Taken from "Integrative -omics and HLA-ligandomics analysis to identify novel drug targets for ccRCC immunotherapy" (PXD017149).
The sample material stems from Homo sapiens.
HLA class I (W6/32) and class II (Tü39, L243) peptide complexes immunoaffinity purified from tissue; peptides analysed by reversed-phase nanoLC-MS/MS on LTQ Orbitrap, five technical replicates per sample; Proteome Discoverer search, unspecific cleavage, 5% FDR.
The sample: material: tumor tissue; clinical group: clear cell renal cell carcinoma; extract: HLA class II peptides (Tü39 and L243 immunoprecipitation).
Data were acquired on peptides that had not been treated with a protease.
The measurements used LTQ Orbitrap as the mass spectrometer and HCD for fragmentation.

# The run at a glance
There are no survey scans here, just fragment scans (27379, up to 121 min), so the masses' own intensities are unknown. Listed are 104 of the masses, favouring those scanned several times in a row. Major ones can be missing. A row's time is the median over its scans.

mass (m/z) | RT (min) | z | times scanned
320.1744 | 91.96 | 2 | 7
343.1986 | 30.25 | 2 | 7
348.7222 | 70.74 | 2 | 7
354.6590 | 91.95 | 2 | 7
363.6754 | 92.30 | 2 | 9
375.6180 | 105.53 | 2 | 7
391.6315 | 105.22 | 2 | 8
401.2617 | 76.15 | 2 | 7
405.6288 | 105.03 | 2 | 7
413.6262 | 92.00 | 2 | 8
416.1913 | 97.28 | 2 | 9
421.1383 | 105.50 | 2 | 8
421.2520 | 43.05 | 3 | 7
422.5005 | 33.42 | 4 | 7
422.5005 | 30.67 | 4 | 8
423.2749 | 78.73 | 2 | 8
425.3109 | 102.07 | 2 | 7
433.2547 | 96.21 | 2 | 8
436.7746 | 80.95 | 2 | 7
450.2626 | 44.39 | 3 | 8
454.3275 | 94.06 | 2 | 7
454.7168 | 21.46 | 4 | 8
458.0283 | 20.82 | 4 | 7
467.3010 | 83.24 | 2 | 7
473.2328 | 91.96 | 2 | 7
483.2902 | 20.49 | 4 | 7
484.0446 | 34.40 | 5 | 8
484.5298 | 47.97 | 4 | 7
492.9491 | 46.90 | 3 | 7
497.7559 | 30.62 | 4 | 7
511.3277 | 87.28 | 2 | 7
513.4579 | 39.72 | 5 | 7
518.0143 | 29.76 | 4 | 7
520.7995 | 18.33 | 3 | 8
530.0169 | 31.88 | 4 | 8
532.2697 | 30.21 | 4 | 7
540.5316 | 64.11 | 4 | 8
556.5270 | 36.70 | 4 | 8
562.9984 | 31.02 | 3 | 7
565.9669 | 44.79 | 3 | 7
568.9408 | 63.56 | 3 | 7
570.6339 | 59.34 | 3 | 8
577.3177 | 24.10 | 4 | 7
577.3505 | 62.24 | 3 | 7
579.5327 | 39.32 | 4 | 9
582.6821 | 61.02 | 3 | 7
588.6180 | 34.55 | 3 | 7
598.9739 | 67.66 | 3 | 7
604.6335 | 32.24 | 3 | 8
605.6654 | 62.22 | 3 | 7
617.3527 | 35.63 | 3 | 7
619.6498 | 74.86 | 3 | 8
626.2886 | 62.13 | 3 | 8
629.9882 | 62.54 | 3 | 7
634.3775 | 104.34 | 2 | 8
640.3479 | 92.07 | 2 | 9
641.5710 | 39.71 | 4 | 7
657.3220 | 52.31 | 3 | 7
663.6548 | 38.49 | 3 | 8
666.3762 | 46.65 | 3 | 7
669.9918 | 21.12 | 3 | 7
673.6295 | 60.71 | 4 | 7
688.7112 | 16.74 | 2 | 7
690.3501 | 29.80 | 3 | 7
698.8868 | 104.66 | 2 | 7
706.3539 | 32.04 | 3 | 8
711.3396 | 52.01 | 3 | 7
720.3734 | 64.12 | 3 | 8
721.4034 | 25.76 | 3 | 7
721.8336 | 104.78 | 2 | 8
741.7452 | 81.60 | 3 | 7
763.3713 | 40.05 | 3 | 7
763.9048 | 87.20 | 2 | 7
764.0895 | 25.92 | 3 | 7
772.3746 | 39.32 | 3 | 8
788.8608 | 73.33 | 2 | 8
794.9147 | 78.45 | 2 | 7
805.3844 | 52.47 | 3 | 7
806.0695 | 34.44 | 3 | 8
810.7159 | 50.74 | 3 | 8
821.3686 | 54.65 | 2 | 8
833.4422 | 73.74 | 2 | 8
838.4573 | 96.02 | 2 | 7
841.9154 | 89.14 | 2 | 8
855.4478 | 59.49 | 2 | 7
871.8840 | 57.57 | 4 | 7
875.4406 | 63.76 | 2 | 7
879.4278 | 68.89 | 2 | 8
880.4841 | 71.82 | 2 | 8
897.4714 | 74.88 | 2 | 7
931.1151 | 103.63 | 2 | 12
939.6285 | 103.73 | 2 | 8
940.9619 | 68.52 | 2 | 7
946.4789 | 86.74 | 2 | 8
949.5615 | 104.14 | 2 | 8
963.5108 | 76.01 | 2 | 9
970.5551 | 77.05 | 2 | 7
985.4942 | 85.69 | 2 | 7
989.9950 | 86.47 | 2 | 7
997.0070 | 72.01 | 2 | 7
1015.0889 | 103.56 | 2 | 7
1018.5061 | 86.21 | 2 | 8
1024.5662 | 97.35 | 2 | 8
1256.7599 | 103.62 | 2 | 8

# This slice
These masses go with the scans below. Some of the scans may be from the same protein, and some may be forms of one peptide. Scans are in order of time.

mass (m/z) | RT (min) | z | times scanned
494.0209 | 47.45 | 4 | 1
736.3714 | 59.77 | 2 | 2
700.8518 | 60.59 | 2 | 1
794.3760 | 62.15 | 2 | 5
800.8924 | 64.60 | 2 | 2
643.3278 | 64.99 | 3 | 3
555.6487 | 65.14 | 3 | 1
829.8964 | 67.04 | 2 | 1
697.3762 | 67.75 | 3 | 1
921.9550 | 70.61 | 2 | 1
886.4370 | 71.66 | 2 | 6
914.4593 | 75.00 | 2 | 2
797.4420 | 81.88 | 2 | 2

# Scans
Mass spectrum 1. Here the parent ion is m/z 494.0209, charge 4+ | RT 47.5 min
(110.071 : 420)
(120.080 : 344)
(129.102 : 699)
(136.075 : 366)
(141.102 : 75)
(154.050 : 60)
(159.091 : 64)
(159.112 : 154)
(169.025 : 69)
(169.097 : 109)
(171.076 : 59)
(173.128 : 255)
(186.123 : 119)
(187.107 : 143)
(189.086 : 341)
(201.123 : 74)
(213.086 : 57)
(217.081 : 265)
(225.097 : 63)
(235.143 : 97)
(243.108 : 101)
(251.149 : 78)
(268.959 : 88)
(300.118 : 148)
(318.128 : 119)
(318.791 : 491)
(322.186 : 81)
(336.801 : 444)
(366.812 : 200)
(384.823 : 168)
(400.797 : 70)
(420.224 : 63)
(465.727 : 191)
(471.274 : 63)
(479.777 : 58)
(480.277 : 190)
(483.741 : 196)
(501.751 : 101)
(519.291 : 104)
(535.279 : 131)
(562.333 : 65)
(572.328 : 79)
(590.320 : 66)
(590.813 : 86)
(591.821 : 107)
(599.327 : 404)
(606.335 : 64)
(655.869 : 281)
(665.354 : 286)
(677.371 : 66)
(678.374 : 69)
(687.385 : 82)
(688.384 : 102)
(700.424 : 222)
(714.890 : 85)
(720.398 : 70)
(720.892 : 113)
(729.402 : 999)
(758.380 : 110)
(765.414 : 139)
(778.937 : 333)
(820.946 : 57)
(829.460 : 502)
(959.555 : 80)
What each peak is: 700.424 y5+ | 599.327 y9++ | 655.869 y10++ +L | 729.402 y11++ +F | 778.937 y12++ +V | 829.460 y13++ +T | 187.107 b2+ +VS | 129.102 y1-H2O+ | 590.320 y9-H2O++ | 590.813 y9-NH3++ | 720.398 y11-H2O++ | 720.892 y11-NH3++ | 820.946 y13-NH3++ | 169.097 b2-H2O+ | 159.112 a2+ | 300.118 int. SET-H2O | 318.128 int. SET | 110.071 immonium H | 120.080 immonium F
Putative IDs:
#1 VSETVFLPREDHLFRK, probable, 90%
From: HLA class II histocompatibility antigen, DR alpha chain (HLA-DRA, P01903)
Another precursor seems to contribute: AGKYVPAIAHLIHS, 3+, precursor 492.95. Ions: 243.108 y2+ | 420.224 b4+ | 519.291 b5+ | 606.335 y5+ | 677.371 y6+ | 687.385 b7+

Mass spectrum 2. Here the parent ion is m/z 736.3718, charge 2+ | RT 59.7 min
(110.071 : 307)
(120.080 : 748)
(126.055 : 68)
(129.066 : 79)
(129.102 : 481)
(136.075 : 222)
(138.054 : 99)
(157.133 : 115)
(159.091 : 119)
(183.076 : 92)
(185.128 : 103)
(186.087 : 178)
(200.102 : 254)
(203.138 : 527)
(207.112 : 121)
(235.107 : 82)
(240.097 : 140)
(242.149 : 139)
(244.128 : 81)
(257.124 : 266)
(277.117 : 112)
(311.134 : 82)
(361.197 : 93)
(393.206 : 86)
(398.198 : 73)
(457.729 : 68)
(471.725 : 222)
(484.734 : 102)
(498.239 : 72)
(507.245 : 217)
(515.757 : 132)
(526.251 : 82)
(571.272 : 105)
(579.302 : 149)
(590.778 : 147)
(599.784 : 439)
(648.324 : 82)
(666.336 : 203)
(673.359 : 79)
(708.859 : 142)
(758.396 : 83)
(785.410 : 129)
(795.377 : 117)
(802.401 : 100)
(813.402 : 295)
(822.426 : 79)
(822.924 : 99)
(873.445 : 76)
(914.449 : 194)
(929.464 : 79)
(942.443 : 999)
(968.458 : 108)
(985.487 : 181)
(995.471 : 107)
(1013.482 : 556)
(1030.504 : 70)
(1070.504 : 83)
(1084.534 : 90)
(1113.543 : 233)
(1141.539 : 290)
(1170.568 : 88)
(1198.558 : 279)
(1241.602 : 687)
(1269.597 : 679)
What each peak is: 203.138 y2+ +LA | 361.197 b3+ +FGR | 579.302 b5+ +FA | 666.336 b6+ +S | 813.402 b7+ +F | 942.443 b8+ +E | 471.725 b8++ | 1013.482 b9+ +A | 507.245 b9++ | 1141.539 b10+ +Q | 571.272 b10++ | 1198.558 b11+ +G | 599.784 b11++ | 1269.597 b12+ +A | 185.128 y2-H2O+ | 648.324 b6-H2O+ | 398.198 b7-H2O++ | 995.471 b9-H2O+ | 498.239 b9-H2O++ | 590.778 b11-H2O++ | 785.410 a7+ | 914.449 a8+ | 985.487 a9+ | 1113.543 a10+ | 1170.568 a11+ | 1241.602 a12+ | 129.066 int. GA | 186.087 int. QG | 200.102 int. AQ | 207.112 int. SF-CO | 235.107 int. SF | 242.149 int. GAL | 257.124 int. AQG | 277.117 int. FE | 120.080 immonium F
Putative IDs:
#1 FGRFASFEAQGALA, confident, 99%
From: HLA class II histocompatibility antigen, DR alpha chain (HLA-DRA, P01903)

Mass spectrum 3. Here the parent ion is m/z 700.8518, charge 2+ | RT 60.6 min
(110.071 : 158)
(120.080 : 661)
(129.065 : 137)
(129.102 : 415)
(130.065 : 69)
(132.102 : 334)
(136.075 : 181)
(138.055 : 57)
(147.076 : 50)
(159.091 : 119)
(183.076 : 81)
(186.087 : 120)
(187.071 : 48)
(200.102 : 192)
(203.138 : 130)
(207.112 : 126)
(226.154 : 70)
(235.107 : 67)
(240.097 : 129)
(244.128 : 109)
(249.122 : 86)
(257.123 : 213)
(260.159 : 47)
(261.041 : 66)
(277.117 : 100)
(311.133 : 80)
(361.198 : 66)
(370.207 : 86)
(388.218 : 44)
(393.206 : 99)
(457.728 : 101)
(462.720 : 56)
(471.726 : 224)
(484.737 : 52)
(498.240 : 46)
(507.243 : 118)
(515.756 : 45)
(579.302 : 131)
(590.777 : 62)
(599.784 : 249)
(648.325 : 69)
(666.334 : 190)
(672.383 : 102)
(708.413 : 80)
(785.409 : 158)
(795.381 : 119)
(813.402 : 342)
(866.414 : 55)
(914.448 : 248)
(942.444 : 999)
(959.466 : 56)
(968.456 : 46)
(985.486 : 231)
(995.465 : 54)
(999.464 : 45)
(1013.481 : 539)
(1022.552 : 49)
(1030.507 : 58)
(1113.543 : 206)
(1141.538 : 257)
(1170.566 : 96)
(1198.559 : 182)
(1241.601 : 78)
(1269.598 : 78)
Relative to scan 2, this peptide measures about 71.04 Da lighter. Shared peaks include scan 2's b8+, b8++, b9+, b9++, b10+, b11+, b11++ and b12+. Shifted by that mass: scan 2's y2+ to 132.102 (y1+ here).
What each peak is: 132.102 y1+ +L | 203.138 y2+ +A | 260.159 y3+ +G | 388.218 y4+ +Q | 361.198 b3+ +FGR | 579.302 b5+ +FA | 666.334 b6+ +S | 813.402 b7+ +F | 942.444 b8+ +E | 471.726 b8++ | 1013.481 b9+ +A | 507.243 b9++ | 1141.538 b10+ +Q | 1198.559 b11+ +G | 599.784 b11++ | 1269.598 b12+ +A | 370.207 y4-H2O+ | 648.325 b6-H2O+ | 462.720 b8-H2O++ | 995.465 b9-H2O+ | 498.240 b9-H2O++ | 590.777 b11-H2O++ | 785.409 a7+ | 914.448 a8+ | 985.486 a9+ | 1113.543 a10+ | 1170.566 a11+ | 1241.601 a12+ | 129.065 int. GA | 186.087 int. QG | 200.102 int. AQ | 207.112 int. SF-CO | 235.107 int. SF | 249.122 int. FE-CO | 257.123 int. AQG | 277.117 int. FE | 120.080 immonium F
Putative IDs:
#1 FGRFASFEAQGAL, confident, 99%
From: HLA class II histocompatibility antigen, DR alpha chain (HLA-DRA, P01903)

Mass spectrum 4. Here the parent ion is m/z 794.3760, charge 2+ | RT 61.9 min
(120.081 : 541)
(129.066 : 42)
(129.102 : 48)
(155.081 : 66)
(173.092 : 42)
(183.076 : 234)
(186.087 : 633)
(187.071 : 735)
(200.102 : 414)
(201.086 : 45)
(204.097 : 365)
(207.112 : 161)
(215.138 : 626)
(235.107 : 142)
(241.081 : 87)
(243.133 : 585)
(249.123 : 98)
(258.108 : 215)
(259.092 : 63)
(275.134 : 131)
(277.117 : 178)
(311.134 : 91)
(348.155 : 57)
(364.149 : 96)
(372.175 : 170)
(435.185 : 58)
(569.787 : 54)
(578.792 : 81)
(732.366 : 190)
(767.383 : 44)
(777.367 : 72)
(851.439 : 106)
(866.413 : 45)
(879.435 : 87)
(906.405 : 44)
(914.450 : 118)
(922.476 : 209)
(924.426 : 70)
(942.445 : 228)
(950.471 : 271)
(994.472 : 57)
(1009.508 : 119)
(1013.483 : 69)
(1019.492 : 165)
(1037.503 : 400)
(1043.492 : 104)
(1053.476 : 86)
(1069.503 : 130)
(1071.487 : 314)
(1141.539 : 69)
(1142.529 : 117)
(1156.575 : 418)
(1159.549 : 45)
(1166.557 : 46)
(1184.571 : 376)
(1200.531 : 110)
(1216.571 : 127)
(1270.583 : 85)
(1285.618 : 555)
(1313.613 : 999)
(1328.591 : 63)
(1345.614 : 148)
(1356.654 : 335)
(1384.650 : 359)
What each peak is: 204.097 y2+ +QG | 275.134 y3+ +A | 1069.503 y10+ | 1216.571 y11+ +F | 1345.614 y12+ +E | 243.133 b2+ +LE | 372.175 b3+ +E | 732.366 b6+ +FGR | 879.435 b7+ +F | 950.471 b8+ +A | 1037.503 b9+ +S | 1184.571 b10+ +F | 1313.613 b11+ +E | 1384.650 b12+ +A | 186.087 y2-H2O+ | 187.071 y2-NH3+ | 258.108 y3-NH3+ | 994.472 y9-H2O+ | 1328.591 y12-NH3+ | 1019.492 b9-H2O+ | 1166.557 b10-H2O+ | 215.138 a2+ | 851.439 a7+ | 922.476 a8+ | 1009.508 a9+ | 1156.575 a10+ | 1285.618 a11+ | 1356.654 a12+ | 173.092 int. EA-CO | 183.076 int. EA-H2O | 200.102 int. AQ | 201.086 int. EA | 207.112 int. SF-CO | 235.107 int. SF | 241.081 int. EE-H2O | 249.123 int. EF-CO | 259.092 int. EE | 277.117 int. EF | 348.155 int. FEA | 364.149 int. SFE | 435.185 int. ASFE | 120.081 immonium F
Putative IDs:
#1 LEEFGRFASFEAQG, confident, 99%
From: HLA class II histocompatibility antigen, DR alpha chain (HLA-DRA, P01903)

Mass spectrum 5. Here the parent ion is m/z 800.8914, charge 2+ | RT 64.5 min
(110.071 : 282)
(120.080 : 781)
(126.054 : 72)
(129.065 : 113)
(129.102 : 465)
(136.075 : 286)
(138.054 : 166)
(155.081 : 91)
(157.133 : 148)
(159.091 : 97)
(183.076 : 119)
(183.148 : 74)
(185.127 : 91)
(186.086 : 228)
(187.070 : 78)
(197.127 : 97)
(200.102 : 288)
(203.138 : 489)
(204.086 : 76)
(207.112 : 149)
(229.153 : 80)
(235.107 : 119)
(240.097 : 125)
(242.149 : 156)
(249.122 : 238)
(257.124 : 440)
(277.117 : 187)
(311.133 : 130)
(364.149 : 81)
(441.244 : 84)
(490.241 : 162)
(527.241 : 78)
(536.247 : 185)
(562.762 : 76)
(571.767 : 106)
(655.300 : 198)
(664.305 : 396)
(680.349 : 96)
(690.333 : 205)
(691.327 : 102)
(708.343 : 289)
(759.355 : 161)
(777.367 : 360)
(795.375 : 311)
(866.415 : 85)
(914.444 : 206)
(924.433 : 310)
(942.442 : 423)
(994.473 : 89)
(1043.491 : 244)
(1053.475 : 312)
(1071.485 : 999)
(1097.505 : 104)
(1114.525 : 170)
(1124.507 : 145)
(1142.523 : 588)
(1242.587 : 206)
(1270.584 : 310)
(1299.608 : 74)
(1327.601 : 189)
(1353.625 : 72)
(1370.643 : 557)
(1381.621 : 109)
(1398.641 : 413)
Compared with scan 2, this peptide measures about 129.04 Da heavier. The peaks in common include that scan's y2+. Moved by the same mass: scan 2's b3+ to 490.241 (b4+ here), b5+ to 708.343 (b6+ here), b6+ to 795.375 (b7+ here), b7+ to 942.442 (b8+ here), b8+ to 1071.485 (b9+ here).
What each peak is: 203.138 y2+ +LA | 277.117 b2+ +EF | 490.241 b4+ +GR | 708.343 b6+ +FA | 795.375 b7+ +S | 942.442 b8+ +F | 1071.485 b9+ +E | 536.247 b9++ | 1142.523 b10+ +A | 571.767 b10++ | 1270.584 b11+ +Q | 1327.601 b12+ +G | 664.305 b12++ | 1398.641 b13+ +A | 185.127 y2-H2O+ | 690.333 b6-H2O+ | 777.367 b7-H2O+ | 924.433 b8-H2O+ | 1053.475 b9-H2O+ | 527.241 b9-H2O++ | 1124.507 b10-H2O+ | 562.762 b10-H2O++ | 655.300 b12-H2O++ | 1381.621 b13-NH3+ | 249.122 a2+ | 680.349 a6+ | 914.444 a8+ | 1043.491 a9+ | 1114.525 a10+ | 1242.587 a11+ | 1299.608 a12+ | 1370.643 a13+ | 129.065 int. GA | 186.086 int. QG | 200.102 int. AQ | 207.112 int. SF-CO | 235.107 int. SF | 242.149 int. GAL | 257.124 int. AQG | 364.149 int. SFE | 120.080 immonium F
Putative IDs:
#1 EFGRFASFEAQGALA, confident, 99%
From: HLA class II histocompatibility antigen, DR alpha chain (HLA-DRA, P01903)

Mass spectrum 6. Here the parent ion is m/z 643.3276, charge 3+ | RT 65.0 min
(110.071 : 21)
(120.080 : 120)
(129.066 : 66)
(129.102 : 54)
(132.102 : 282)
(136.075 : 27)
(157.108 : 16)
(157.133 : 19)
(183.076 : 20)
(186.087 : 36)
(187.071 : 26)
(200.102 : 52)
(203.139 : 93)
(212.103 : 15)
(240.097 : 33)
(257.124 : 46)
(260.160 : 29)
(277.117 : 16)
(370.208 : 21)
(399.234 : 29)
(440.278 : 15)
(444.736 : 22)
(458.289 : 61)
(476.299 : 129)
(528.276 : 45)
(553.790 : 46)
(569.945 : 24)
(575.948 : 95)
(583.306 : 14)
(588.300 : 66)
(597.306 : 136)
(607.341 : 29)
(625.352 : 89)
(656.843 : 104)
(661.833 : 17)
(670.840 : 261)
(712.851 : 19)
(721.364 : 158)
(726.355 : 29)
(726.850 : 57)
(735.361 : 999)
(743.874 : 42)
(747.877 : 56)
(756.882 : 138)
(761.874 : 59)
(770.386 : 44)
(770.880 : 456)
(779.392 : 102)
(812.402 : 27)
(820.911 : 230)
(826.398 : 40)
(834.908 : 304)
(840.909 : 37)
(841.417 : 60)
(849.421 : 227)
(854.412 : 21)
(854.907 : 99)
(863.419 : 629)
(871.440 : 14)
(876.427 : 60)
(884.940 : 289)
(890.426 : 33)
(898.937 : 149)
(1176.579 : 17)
Compared with scan 3, this peptide measures about 527.27 Da heavier. The peaks in common include scan 3's y1+, y2+ and y3+. Shifted by that mass, divided by the ion's charge: scan 3's b9++ to 770.880 (b13++ here), b11++ to 863.419 (b15++ here).
What each peak is: 132.102 y1+ +L | 203.139 y2+ +A | 260.160 y3+ +G | 588.300 y6+ +EAQ | 735.361 y7+ +F | 399.234 b3+ +RLE | 528.276 b4+ +E | 444.736 b7++ +FGR | 553.790 b9++ +FA | 597.306 b10++ +S | 670.840 b11++ +F | 770.880 b13++ +EA | 834.908 b14++ +Q | 863.419 b15++ +G | 898.937 b16++ +A | 370.208 y4-H2O+ | 871.440 b7-NH3+ | 1176.579 b10-NH3+ | 661.833 b11-H2O++ | 726.355 b12-H2O++ | 726.850 b12-NH3++ | 761.874 b13-H2O++ | 826.398 b14-NH3++ | 854.412 b15-H2O++ | 854.907 b15-NH3++ | 890.426 b16-NH3++ | 129.066 int. GA | 186.087 int. QG | 200.102 int. AQ | 257.124 int. AQG | 277.117 int. EF | 120.080 immonium F
Putative IDs:
#1 RLEEFGRFASFEAQGAL, confident, 99%
From: HLA class II histocompatibility antigen, DR alpha chain (HLA-DRA, P01903)

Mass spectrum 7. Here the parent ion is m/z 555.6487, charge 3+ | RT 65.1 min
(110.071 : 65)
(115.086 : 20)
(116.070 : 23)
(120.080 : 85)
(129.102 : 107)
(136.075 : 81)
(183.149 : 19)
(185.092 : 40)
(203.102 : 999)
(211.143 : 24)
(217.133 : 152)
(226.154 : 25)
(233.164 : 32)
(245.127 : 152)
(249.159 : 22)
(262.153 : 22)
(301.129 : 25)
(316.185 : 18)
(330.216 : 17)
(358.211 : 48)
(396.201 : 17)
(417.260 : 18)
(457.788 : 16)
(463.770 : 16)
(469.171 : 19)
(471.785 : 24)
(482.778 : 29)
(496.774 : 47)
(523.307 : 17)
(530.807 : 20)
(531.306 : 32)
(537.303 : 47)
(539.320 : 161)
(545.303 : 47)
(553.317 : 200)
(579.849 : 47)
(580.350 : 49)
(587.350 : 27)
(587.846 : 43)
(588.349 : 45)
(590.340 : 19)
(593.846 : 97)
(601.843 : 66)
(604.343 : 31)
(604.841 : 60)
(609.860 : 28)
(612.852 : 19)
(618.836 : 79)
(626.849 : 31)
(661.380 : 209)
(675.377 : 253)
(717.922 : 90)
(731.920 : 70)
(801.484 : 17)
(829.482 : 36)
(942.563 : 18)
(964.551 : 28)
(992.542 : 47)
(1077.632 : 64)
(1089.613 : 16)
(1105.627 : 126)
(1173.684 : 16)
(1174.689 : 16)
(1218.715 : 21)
What each peak is: 203.102 y2+ +PS | 316.185 y3+ +L | 417.260 b3+ +LFR | 829.482 b6+ +KFH | 992.542 b7+ +Y | 496.774 b7++ | 1105.627 b8+ +L | 553.317 b8++ | 601.843 b9++ +P | 675.377 b10++ +F | 731.920 b11++ +L | 185.092 y2-H2O+ | 233.164 a2+ | 801.484 a6+ | 964.551 a7+ | 1077.632 a8+ | 183.149 int. LP-CO | 211.143 int. LP | 217.133 int. PF-CO | 245.127 int. PF | 301.129 int. HY | 358.211 int. LPF | 110.071 immonium H | 120.080 immonium F | 136.075 immonium Y
Putative IDs:
#1 LFRKFHYLPFLPS, confident, 99%
From: HLA class II histocompatibility antigen, DR alpha chain (HLA-DRA, P01903)

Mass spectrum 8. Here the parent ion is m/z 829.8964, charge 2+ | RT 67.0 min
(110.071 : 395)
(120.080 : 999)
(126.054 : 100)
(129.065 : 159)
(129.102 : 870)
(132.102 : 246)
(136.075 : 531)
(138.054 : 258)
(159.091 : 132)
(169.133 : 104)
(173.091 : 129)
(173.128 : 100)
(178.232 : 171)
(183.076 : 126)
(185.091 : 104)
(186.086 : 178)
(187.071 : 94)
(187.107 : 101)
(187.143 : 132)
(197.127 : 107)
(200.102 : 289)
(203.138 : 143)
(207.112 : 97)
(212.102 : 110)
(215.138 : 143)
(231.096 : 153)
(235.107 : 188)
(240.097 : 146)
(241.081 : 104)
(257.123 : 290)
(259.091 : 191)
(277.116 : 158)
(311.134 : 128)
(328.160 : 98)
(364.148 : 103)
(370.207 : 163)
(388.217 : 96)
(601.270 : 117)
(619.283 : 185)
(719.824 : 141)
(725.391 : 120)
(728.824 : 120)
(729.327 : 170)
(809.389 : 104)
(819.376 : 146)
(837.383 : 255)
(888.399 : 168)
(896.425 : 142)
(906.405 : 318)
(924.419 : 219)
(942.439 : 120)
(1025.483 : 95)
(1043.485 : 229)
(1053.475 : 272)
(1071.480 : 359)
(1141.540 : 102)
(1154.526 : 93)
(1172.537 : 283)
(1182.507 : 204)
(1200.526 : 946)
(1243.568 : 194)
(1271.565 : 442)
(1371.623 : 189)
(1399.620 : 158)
Relative to scan 3, the neutral mass is about 258.09 Da heavier. Shared peaks include that scan's y1+, y2+ and y4+. Shifted by that mass: that scan's b3+ to 619.283 (b5+ here), b5+ to 837.383 (b7+ here), b6+ to 924.419 (b8+ here), b7+ to 1071.480 (b9+ here), b8+ to 1200.526 (b10+ here).
What each peak is: 132.102 y1+ +L | 203.138 y2+ +A | 388.217 y4+ +QG | 259.091 b2+ +EE | 619.283 b5+ +FGR | 837.383 b7+ +FA | 924.419 b8+ +S | 1071.480 b9+ +F | 1200.526 b10+ +E | 1271.565 b11+ +A | 1399.620 b12+ +Q | 728.824 b13++ +G | 370.207 y4-H2O+ | 241.081 b2-H2O+ | 601.270 b5-H2O+ | 819.376 b7-H2O+ | 906.405 b8-H2O+ | 1053.475 b9-H2O+ | 1182.507 b10-H2O+ | 719.824 b13-H2O++ | 231.096 a2+ | 809.389 a7+ | 896.425 a8+ | 1043.485 a9+ | 1172.537 a10+ | 1243.568 a11+ | 1371.623 a12+ | 129.065 int. GA | 186.086 int. QG | 200.102 int. AQ | 207.112 int. SF-CO | 235.107 int. SF | 257.123 int. AQG | 277.116 int. EF | 328.160 int. AQGA | 364.148 int. SFE | 120.080 immonium F | 729.327 b13++ isotope
Putative IDs:
#1 EEFGRFASFEAQGAL, confident, 99%
From: HLA class II histocompatibility antigen, DR alpha chain (HLA-DRA, P01903)

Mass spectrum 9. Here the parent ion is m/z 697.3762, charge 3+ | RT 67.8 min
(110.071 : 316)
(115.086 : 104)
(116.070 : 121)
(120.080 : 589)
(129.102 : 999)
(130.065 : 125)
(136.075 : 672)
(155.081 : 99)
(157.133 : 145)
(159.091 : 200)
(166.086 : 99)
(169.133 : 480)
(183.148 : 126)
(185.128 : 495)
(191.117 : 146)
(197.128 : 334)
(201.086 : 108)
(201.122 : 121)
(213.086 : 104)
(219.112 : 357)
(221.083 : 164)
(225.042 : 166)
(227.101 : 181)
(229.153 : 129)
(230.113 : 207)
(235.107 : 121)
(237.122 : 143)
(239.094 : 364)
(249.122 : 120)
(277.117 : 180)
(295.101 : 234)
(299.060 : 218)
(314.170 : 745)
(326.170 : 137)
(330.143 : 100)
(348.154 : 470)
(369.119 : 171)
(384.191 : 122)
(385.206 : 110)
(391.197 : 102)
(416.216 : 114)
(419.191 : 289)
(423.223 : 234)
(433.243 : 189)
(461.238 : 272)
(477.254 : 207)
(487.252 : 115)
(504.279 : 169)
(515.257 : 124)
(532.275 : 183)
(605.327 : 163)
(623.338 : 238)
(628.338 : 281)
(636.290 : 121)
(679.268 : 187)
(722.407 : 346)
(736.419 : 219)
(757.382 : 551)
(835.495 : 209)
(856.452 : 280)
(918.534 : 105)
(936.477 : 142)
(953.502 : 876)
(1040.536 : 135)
What each peak is: 230.113 y2+ +PN | 515.257 y4+ +RE | 628.338 y5+ +L | 757.382 y6+ +E | 856.452 y7+ +V | 953.502 y8+ +P | 477.254 y8++ | 1040.536 y9+ +S | 197.128 b2+ +VP | 423.223 b4+ +PE | 623.338 b6+ +VT | 722.407 b7+ +V | 835.495 b8+ +L | 213.086 y2-NH3+ | 936.477 y8-NH3+ | 504.279 b5-H2O+ | 605.327 b6-H2O+ | 918.534 b9-H2O+ | 169.133 a2+ | 326.170 int. PEV | 416.216 int. LTNS
Putative IDs:
#1 VPPEVTVLTNSPVELREPN, confident, 99%
From: HLA class II histocompatibility antigen, DR alpha chain (HLA-DRA, P01903)

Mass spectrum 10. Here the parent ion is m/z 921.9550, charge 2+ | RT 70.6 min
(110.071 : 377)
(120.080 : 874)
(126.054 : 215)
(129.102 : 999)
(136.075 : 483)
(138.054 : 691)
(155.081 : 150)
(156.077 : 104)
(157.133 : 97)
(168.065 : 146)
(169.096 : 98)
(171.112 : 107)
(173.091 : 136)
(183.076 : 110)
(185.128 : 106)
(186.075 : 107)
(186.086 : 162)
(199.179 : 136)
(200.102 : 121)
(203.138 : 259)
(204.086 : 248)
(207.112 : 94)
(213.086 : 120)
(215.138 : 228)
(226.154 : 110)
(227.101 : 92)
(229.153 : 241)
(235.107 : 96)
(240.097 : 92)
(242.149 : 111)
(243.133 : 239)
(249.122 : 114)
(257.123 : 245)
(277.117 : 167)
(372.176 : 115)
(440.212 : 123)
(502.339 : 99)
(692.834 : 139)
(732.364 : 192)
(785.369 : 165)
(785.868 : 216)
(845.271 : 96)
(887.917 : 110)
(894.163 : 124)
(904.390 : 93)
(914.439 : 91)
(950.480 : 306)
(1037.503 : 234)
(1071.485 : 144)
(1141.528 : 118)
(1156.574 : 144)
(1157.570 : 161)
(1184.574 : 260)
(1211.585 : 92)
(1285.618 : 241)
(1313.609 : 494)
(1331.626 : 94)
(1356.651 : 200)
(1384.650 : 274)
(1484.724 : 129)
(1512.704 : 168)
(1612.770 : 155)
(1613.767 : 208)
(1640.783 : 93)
Relative to scan 5, the neutral mass is about 242.13 Da heavier. Recurring here: scan 5's y2+. Moved by the same mass: scan 5's b4+ to 732.364 (b6+ here), b6+ to 950.480 (b8+ here), b7+ to 1037.503 (b9+ here), b8+ to 1184.574 (b10+ here), b9+ to 1313.609 (b11+ here).
What each peak is: 203.138 y2+ +LA | 243.133 b2+ +LE | 372.176 b3+ +E | 732.364 b6+ +FGR | 950.480 b8+ +FA | 1037.503 b9+ +S | 1184.574 b10+ +F | 1313.609 b11+ +E | 1384.650 b12+ +A | 692.834 b12++ | 1512.704 b13+ +Q | 785.369 b14++ +G | 1640.783 b15+ +A | 185.128 y2-H2O+ | 215.138 a2+ | 1156.574 a10+ | 1285.618 a11+ | 1356.651 a12+ | 1612.770 a15+ | 242.149 int. GAL | 257.123 int. AQG | 120.080 immonium F | 785.868 b14++ isotope | 1157.570 a10+ isotope | 1613.767 a15+ isotope
Putative IDs:
#1 LEEFGRFASFEAQGALA, confident, 99%
From: HLA class II histocompatibility antigen, DR alpha chain (HLA-DRA, P01903)

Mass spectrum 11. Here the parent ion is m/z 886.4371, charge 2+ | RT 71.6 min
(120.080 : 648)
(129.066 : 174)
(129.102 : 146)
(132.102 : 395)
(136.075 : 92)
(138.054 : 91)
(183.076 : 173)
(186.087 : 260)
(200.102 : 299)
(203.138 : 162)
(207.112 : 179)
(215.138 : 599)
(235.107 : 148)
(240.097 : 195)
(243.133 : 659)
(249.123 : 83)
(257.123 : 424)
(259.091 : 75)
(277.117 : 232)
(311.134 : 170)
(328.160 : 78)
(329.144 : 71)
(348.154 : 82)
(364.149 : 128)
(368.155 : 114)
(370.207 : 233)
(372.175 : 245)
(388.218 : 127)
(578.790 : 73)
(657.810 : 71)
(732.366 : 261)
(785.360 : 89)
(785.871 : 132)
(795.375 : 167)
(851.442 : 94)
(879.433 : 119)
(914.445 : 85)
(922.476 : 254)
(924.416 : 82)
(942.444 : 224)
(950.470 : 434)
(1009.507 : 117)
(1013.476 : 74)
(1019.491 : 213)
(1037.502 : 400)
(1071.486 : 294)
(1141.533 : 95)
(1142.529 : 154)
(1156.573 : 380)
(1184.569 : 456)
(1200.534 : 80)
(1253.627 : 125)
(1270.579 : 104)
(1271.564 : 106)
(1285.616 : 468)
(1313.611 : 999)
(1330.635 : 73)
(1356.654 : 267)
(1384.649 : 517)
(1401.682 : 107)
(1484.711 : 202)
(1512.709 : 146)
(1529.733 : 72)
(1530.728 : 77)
Against scan 10, the neutral mass is about 71.04 Da lighter. The peaks in common include scan 10's b6+, b8+, b9+, b10+, b11+, b12+, b13+ and b14++. Moved by the same mass: that scan's y2+ to 132.102 (y1+ here).
What each peak is: 132.102 y1+ +L | 203.138 y2+ +A | 388.218 y4+ +QG | 1253.627 y12+ | 1529.733 y14+ +EF | 243.133 b2+ +LE | 372.175 b3+ +E | 732.366 b6+ +FGR | 879.433 b7+ +F | 950.470 b8+ +A | 1037.502 b9+ +S | 1184.569 b10+ +F | 1313.611 b11+ +E | 1384.649 b12+ +A | 1512.709 b13+ +Q | 785.360 b14++ +G | 370.207 y4-H2O+ | 1019.491 b9-H2O+ | 215.138 a2+ | 851.442 a7+ | 922.476 a8+ | 1009.507 a9+ | 1156.573 a10+ | 1285.616 a11+ | 1356.654 a12+ | 1484.711 a13+ | 129.066 int. GA | 186.087 int. QG | 200.102 int. AQ | 207.112 int. SF-CO | 235.107 int. SF | 249.123 int. EF-CO | 257.123 int. AQG | 259.091 int. EE | 277.117 int. EF | 311.134 int. EAQ-H2O | 328.160 int. AQGA | 329.144 int. EAQ | 348.154 int. FEA | 364.149 int. SFE | 120.080 immonium F | 1530.728 y14+ isotope
Putative IDs:
#1 LEEFGRFASFEAQGAL, confident, 99%
From: HLA class II histocompatibility antigen, DR alpha chain (HLA-DRA, P01903)

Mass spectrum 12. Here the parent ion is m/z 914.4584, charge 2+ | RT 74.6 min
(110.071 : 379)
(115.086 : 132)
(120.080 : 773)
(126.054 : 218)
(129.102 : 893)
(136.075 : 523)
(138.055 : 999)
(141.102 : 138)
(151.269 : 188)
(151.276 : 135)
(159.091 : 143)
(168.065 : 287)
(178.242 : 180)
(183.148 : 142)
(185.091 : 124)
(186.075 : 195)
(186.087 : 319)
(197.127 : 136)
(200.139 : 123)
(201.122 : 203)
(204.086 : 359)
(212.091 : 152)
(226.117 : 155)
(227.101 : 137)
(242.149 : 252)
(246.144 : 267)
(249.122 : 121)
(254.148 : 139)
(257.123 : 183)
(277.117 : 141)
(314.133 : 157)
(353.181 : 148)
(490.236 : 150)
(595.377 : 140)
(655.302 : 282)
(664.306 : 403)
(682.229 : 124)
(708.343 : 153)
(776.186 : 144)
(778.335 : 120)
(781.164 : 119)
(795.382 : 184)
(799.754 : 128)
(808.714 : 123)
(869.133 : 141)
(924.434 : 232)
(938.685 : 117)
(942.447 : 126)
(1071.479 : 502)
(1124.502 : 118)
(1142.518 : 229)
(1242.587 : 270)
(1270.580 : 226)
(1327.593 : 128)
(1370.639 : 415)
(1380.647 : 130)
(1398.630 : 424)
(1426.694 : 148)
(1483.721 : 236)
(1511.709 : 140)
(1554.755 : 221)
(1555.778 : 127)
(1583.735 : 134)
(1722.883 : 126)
Against scan 5, the neutral mass is about 227.13 Da heavier. Recurring here: that scan's b7+, b8+, b9+, b10+, b11+, b12+, b12++ and b13+.
What each peak is: 246.144 y2+ +NI | 277.117 b2+ +EF | 490.236 b4+ +GR | 708.343 b6+ +FA | 795.382 b7+ +S | 942.447 b8+ +F | 1071.479 b9+ +E | 1142.518 b10+ +A | 1270.580 b11+ +Q | 1327.593 b12+ +G | 664.306 b12++ | 1398.630 b13+ +A | 1511.709 b14+ +L | 778.335 b7-NH3+ | 924.434 b8-H2O+ | 1124.502 b10-H2O+ | 655.302 b12-H2O++ | 1380.647 b13-H2O+ | 249.122 a2+ | 1242.587 a11+ | 1370.639 a13+ | 1483.721 a14+ | 242.149 int. GAL | 257.123 int. AQG | 120.080 immonium F
Putative IDs:
#1 EFGRFASFEAQGALANI, confident, 99%
From: HLA class II histocompatibility antigen, DR alpha chain (HLA-DRA, P01903)

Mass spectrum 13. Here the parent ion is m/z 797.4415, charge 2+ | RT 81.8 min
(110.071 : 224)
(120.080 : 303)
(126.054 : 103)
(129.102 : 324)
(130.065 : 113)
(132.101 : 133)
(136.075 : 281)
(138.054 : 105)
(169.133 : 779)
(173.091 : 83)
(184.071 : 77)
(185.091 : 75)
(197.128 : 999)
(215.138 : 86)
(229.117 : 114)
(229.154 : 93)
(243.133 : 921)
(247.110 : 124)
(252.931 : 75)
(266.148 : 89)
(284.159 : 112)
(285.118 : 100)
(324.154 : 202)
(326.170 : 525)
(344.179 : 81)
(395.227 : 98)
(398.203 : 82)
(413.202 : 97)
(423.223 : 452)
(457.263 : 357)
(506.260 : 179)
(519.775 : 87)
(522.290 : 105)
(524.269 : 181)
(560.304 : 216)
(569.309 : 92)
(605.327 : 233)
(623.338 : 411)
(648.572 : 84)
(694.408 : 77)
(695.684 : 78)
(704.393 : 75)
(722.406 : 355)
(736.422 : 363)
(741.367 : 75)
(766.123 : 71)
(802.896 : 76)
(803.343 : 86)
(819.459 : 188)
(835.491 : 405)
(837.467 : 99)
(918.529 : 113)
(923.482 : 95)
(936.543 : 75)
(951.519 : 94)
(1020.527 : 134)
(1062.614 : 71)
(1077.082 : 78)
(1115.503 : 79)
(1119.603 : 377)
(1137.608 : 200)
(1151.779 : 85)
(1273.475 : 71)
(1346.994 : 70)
Compared with scan 9, this peptide measures about 496.24 Da lighter. Recurring here: scan 9's b2+, b4+, b6+, b7+ and b8+. Moved by the same mass: that scan's y5+ to 132.101 (y1+ here), y8+ to 457.263 (y4+ here).
What each peak is: 132.101 y1+ +L | 457.263 y4+ +PVE | 197.128 b2+ +VP | 423.223 b4+ +PE | 522.290 b5+ +V | 623.338 b6+ +T | 722.406 b7+ +V | 835.491 b8+ +L | 936.543 b9+ +T | 1137.608 b11+ +NS | 243.133 y2-H2O+ | 605.327 b6-H2O+ | 704.393 b7-H2O+ | 918.529 b9-H2O+ | 1119.603 b11-H2O+ | 169.133 a2+ | 395.227 a4+ | 694.408 a7+ | 185.091 int. SP | 215.138 int. LT | 229.117 int. EV | 266.148 int. SPV-H2O | 284.159 int. SPV | 324.154 int. PPE | 326.170 int. PEV | 398.203 int. NSPV | 413.202 int. SPVE | 524.269 int. PPEVT
Putative IDs:
#1 VPPEVTVLTNSPVEL, confident, 99%
From: HLA class II histocompatibility antigen, DR alpha chain (HLA-DRA, P01903)

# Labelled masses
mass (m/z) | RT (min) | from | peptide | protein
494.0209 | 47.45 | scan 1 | VSETVFLPREDHLFRK | HLA-DRA
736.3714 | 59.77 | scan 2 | FGRFASFEAQGALA | HLA-DRA
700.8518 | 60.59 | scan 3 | FGRFASFEAQGAL | HLA-DRA
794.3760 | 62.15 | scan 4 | LEEFGRFASFEAQG | HLA-DRA
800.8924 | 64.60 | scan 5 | EFGRFASFEAQGALA | HLA-DRA
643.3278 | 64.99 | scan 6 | RLEEFGRFASFEAQGAL | HLA-DRA
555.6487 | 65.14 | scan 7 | LFRKFHYLPFLPS | HLA-DRA
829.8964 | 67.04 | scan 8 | EEFGRFASFEAQGAL | HLA-DRA
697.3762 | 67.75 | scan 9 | VPPEVTVLTNSPVELREPN | HLA-DRA
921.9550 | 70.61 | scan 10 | LEEFGRFASFEAQGALA | HLA-DRA
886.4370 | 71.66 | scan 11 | LEEFGRFASFEAQGAL | HLA-DRA
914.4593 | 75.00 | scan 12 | EFGRFASFEAQGALANI | HLA-DRA
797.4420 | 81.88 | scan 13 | VPPEVTVLTNSPVEL | HLA-DRA

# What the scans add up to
- Scans 1, 2, 3, 4, 5, 6, 7, 8, 9, 10, 11, 12 and 13: 13 peptides of HLA class II histocompatibility antigen, DR alpha chain (HLA-DRA, P01903). These scans cover residues 69-88, 110-128 and 157-181 of its 254 residues.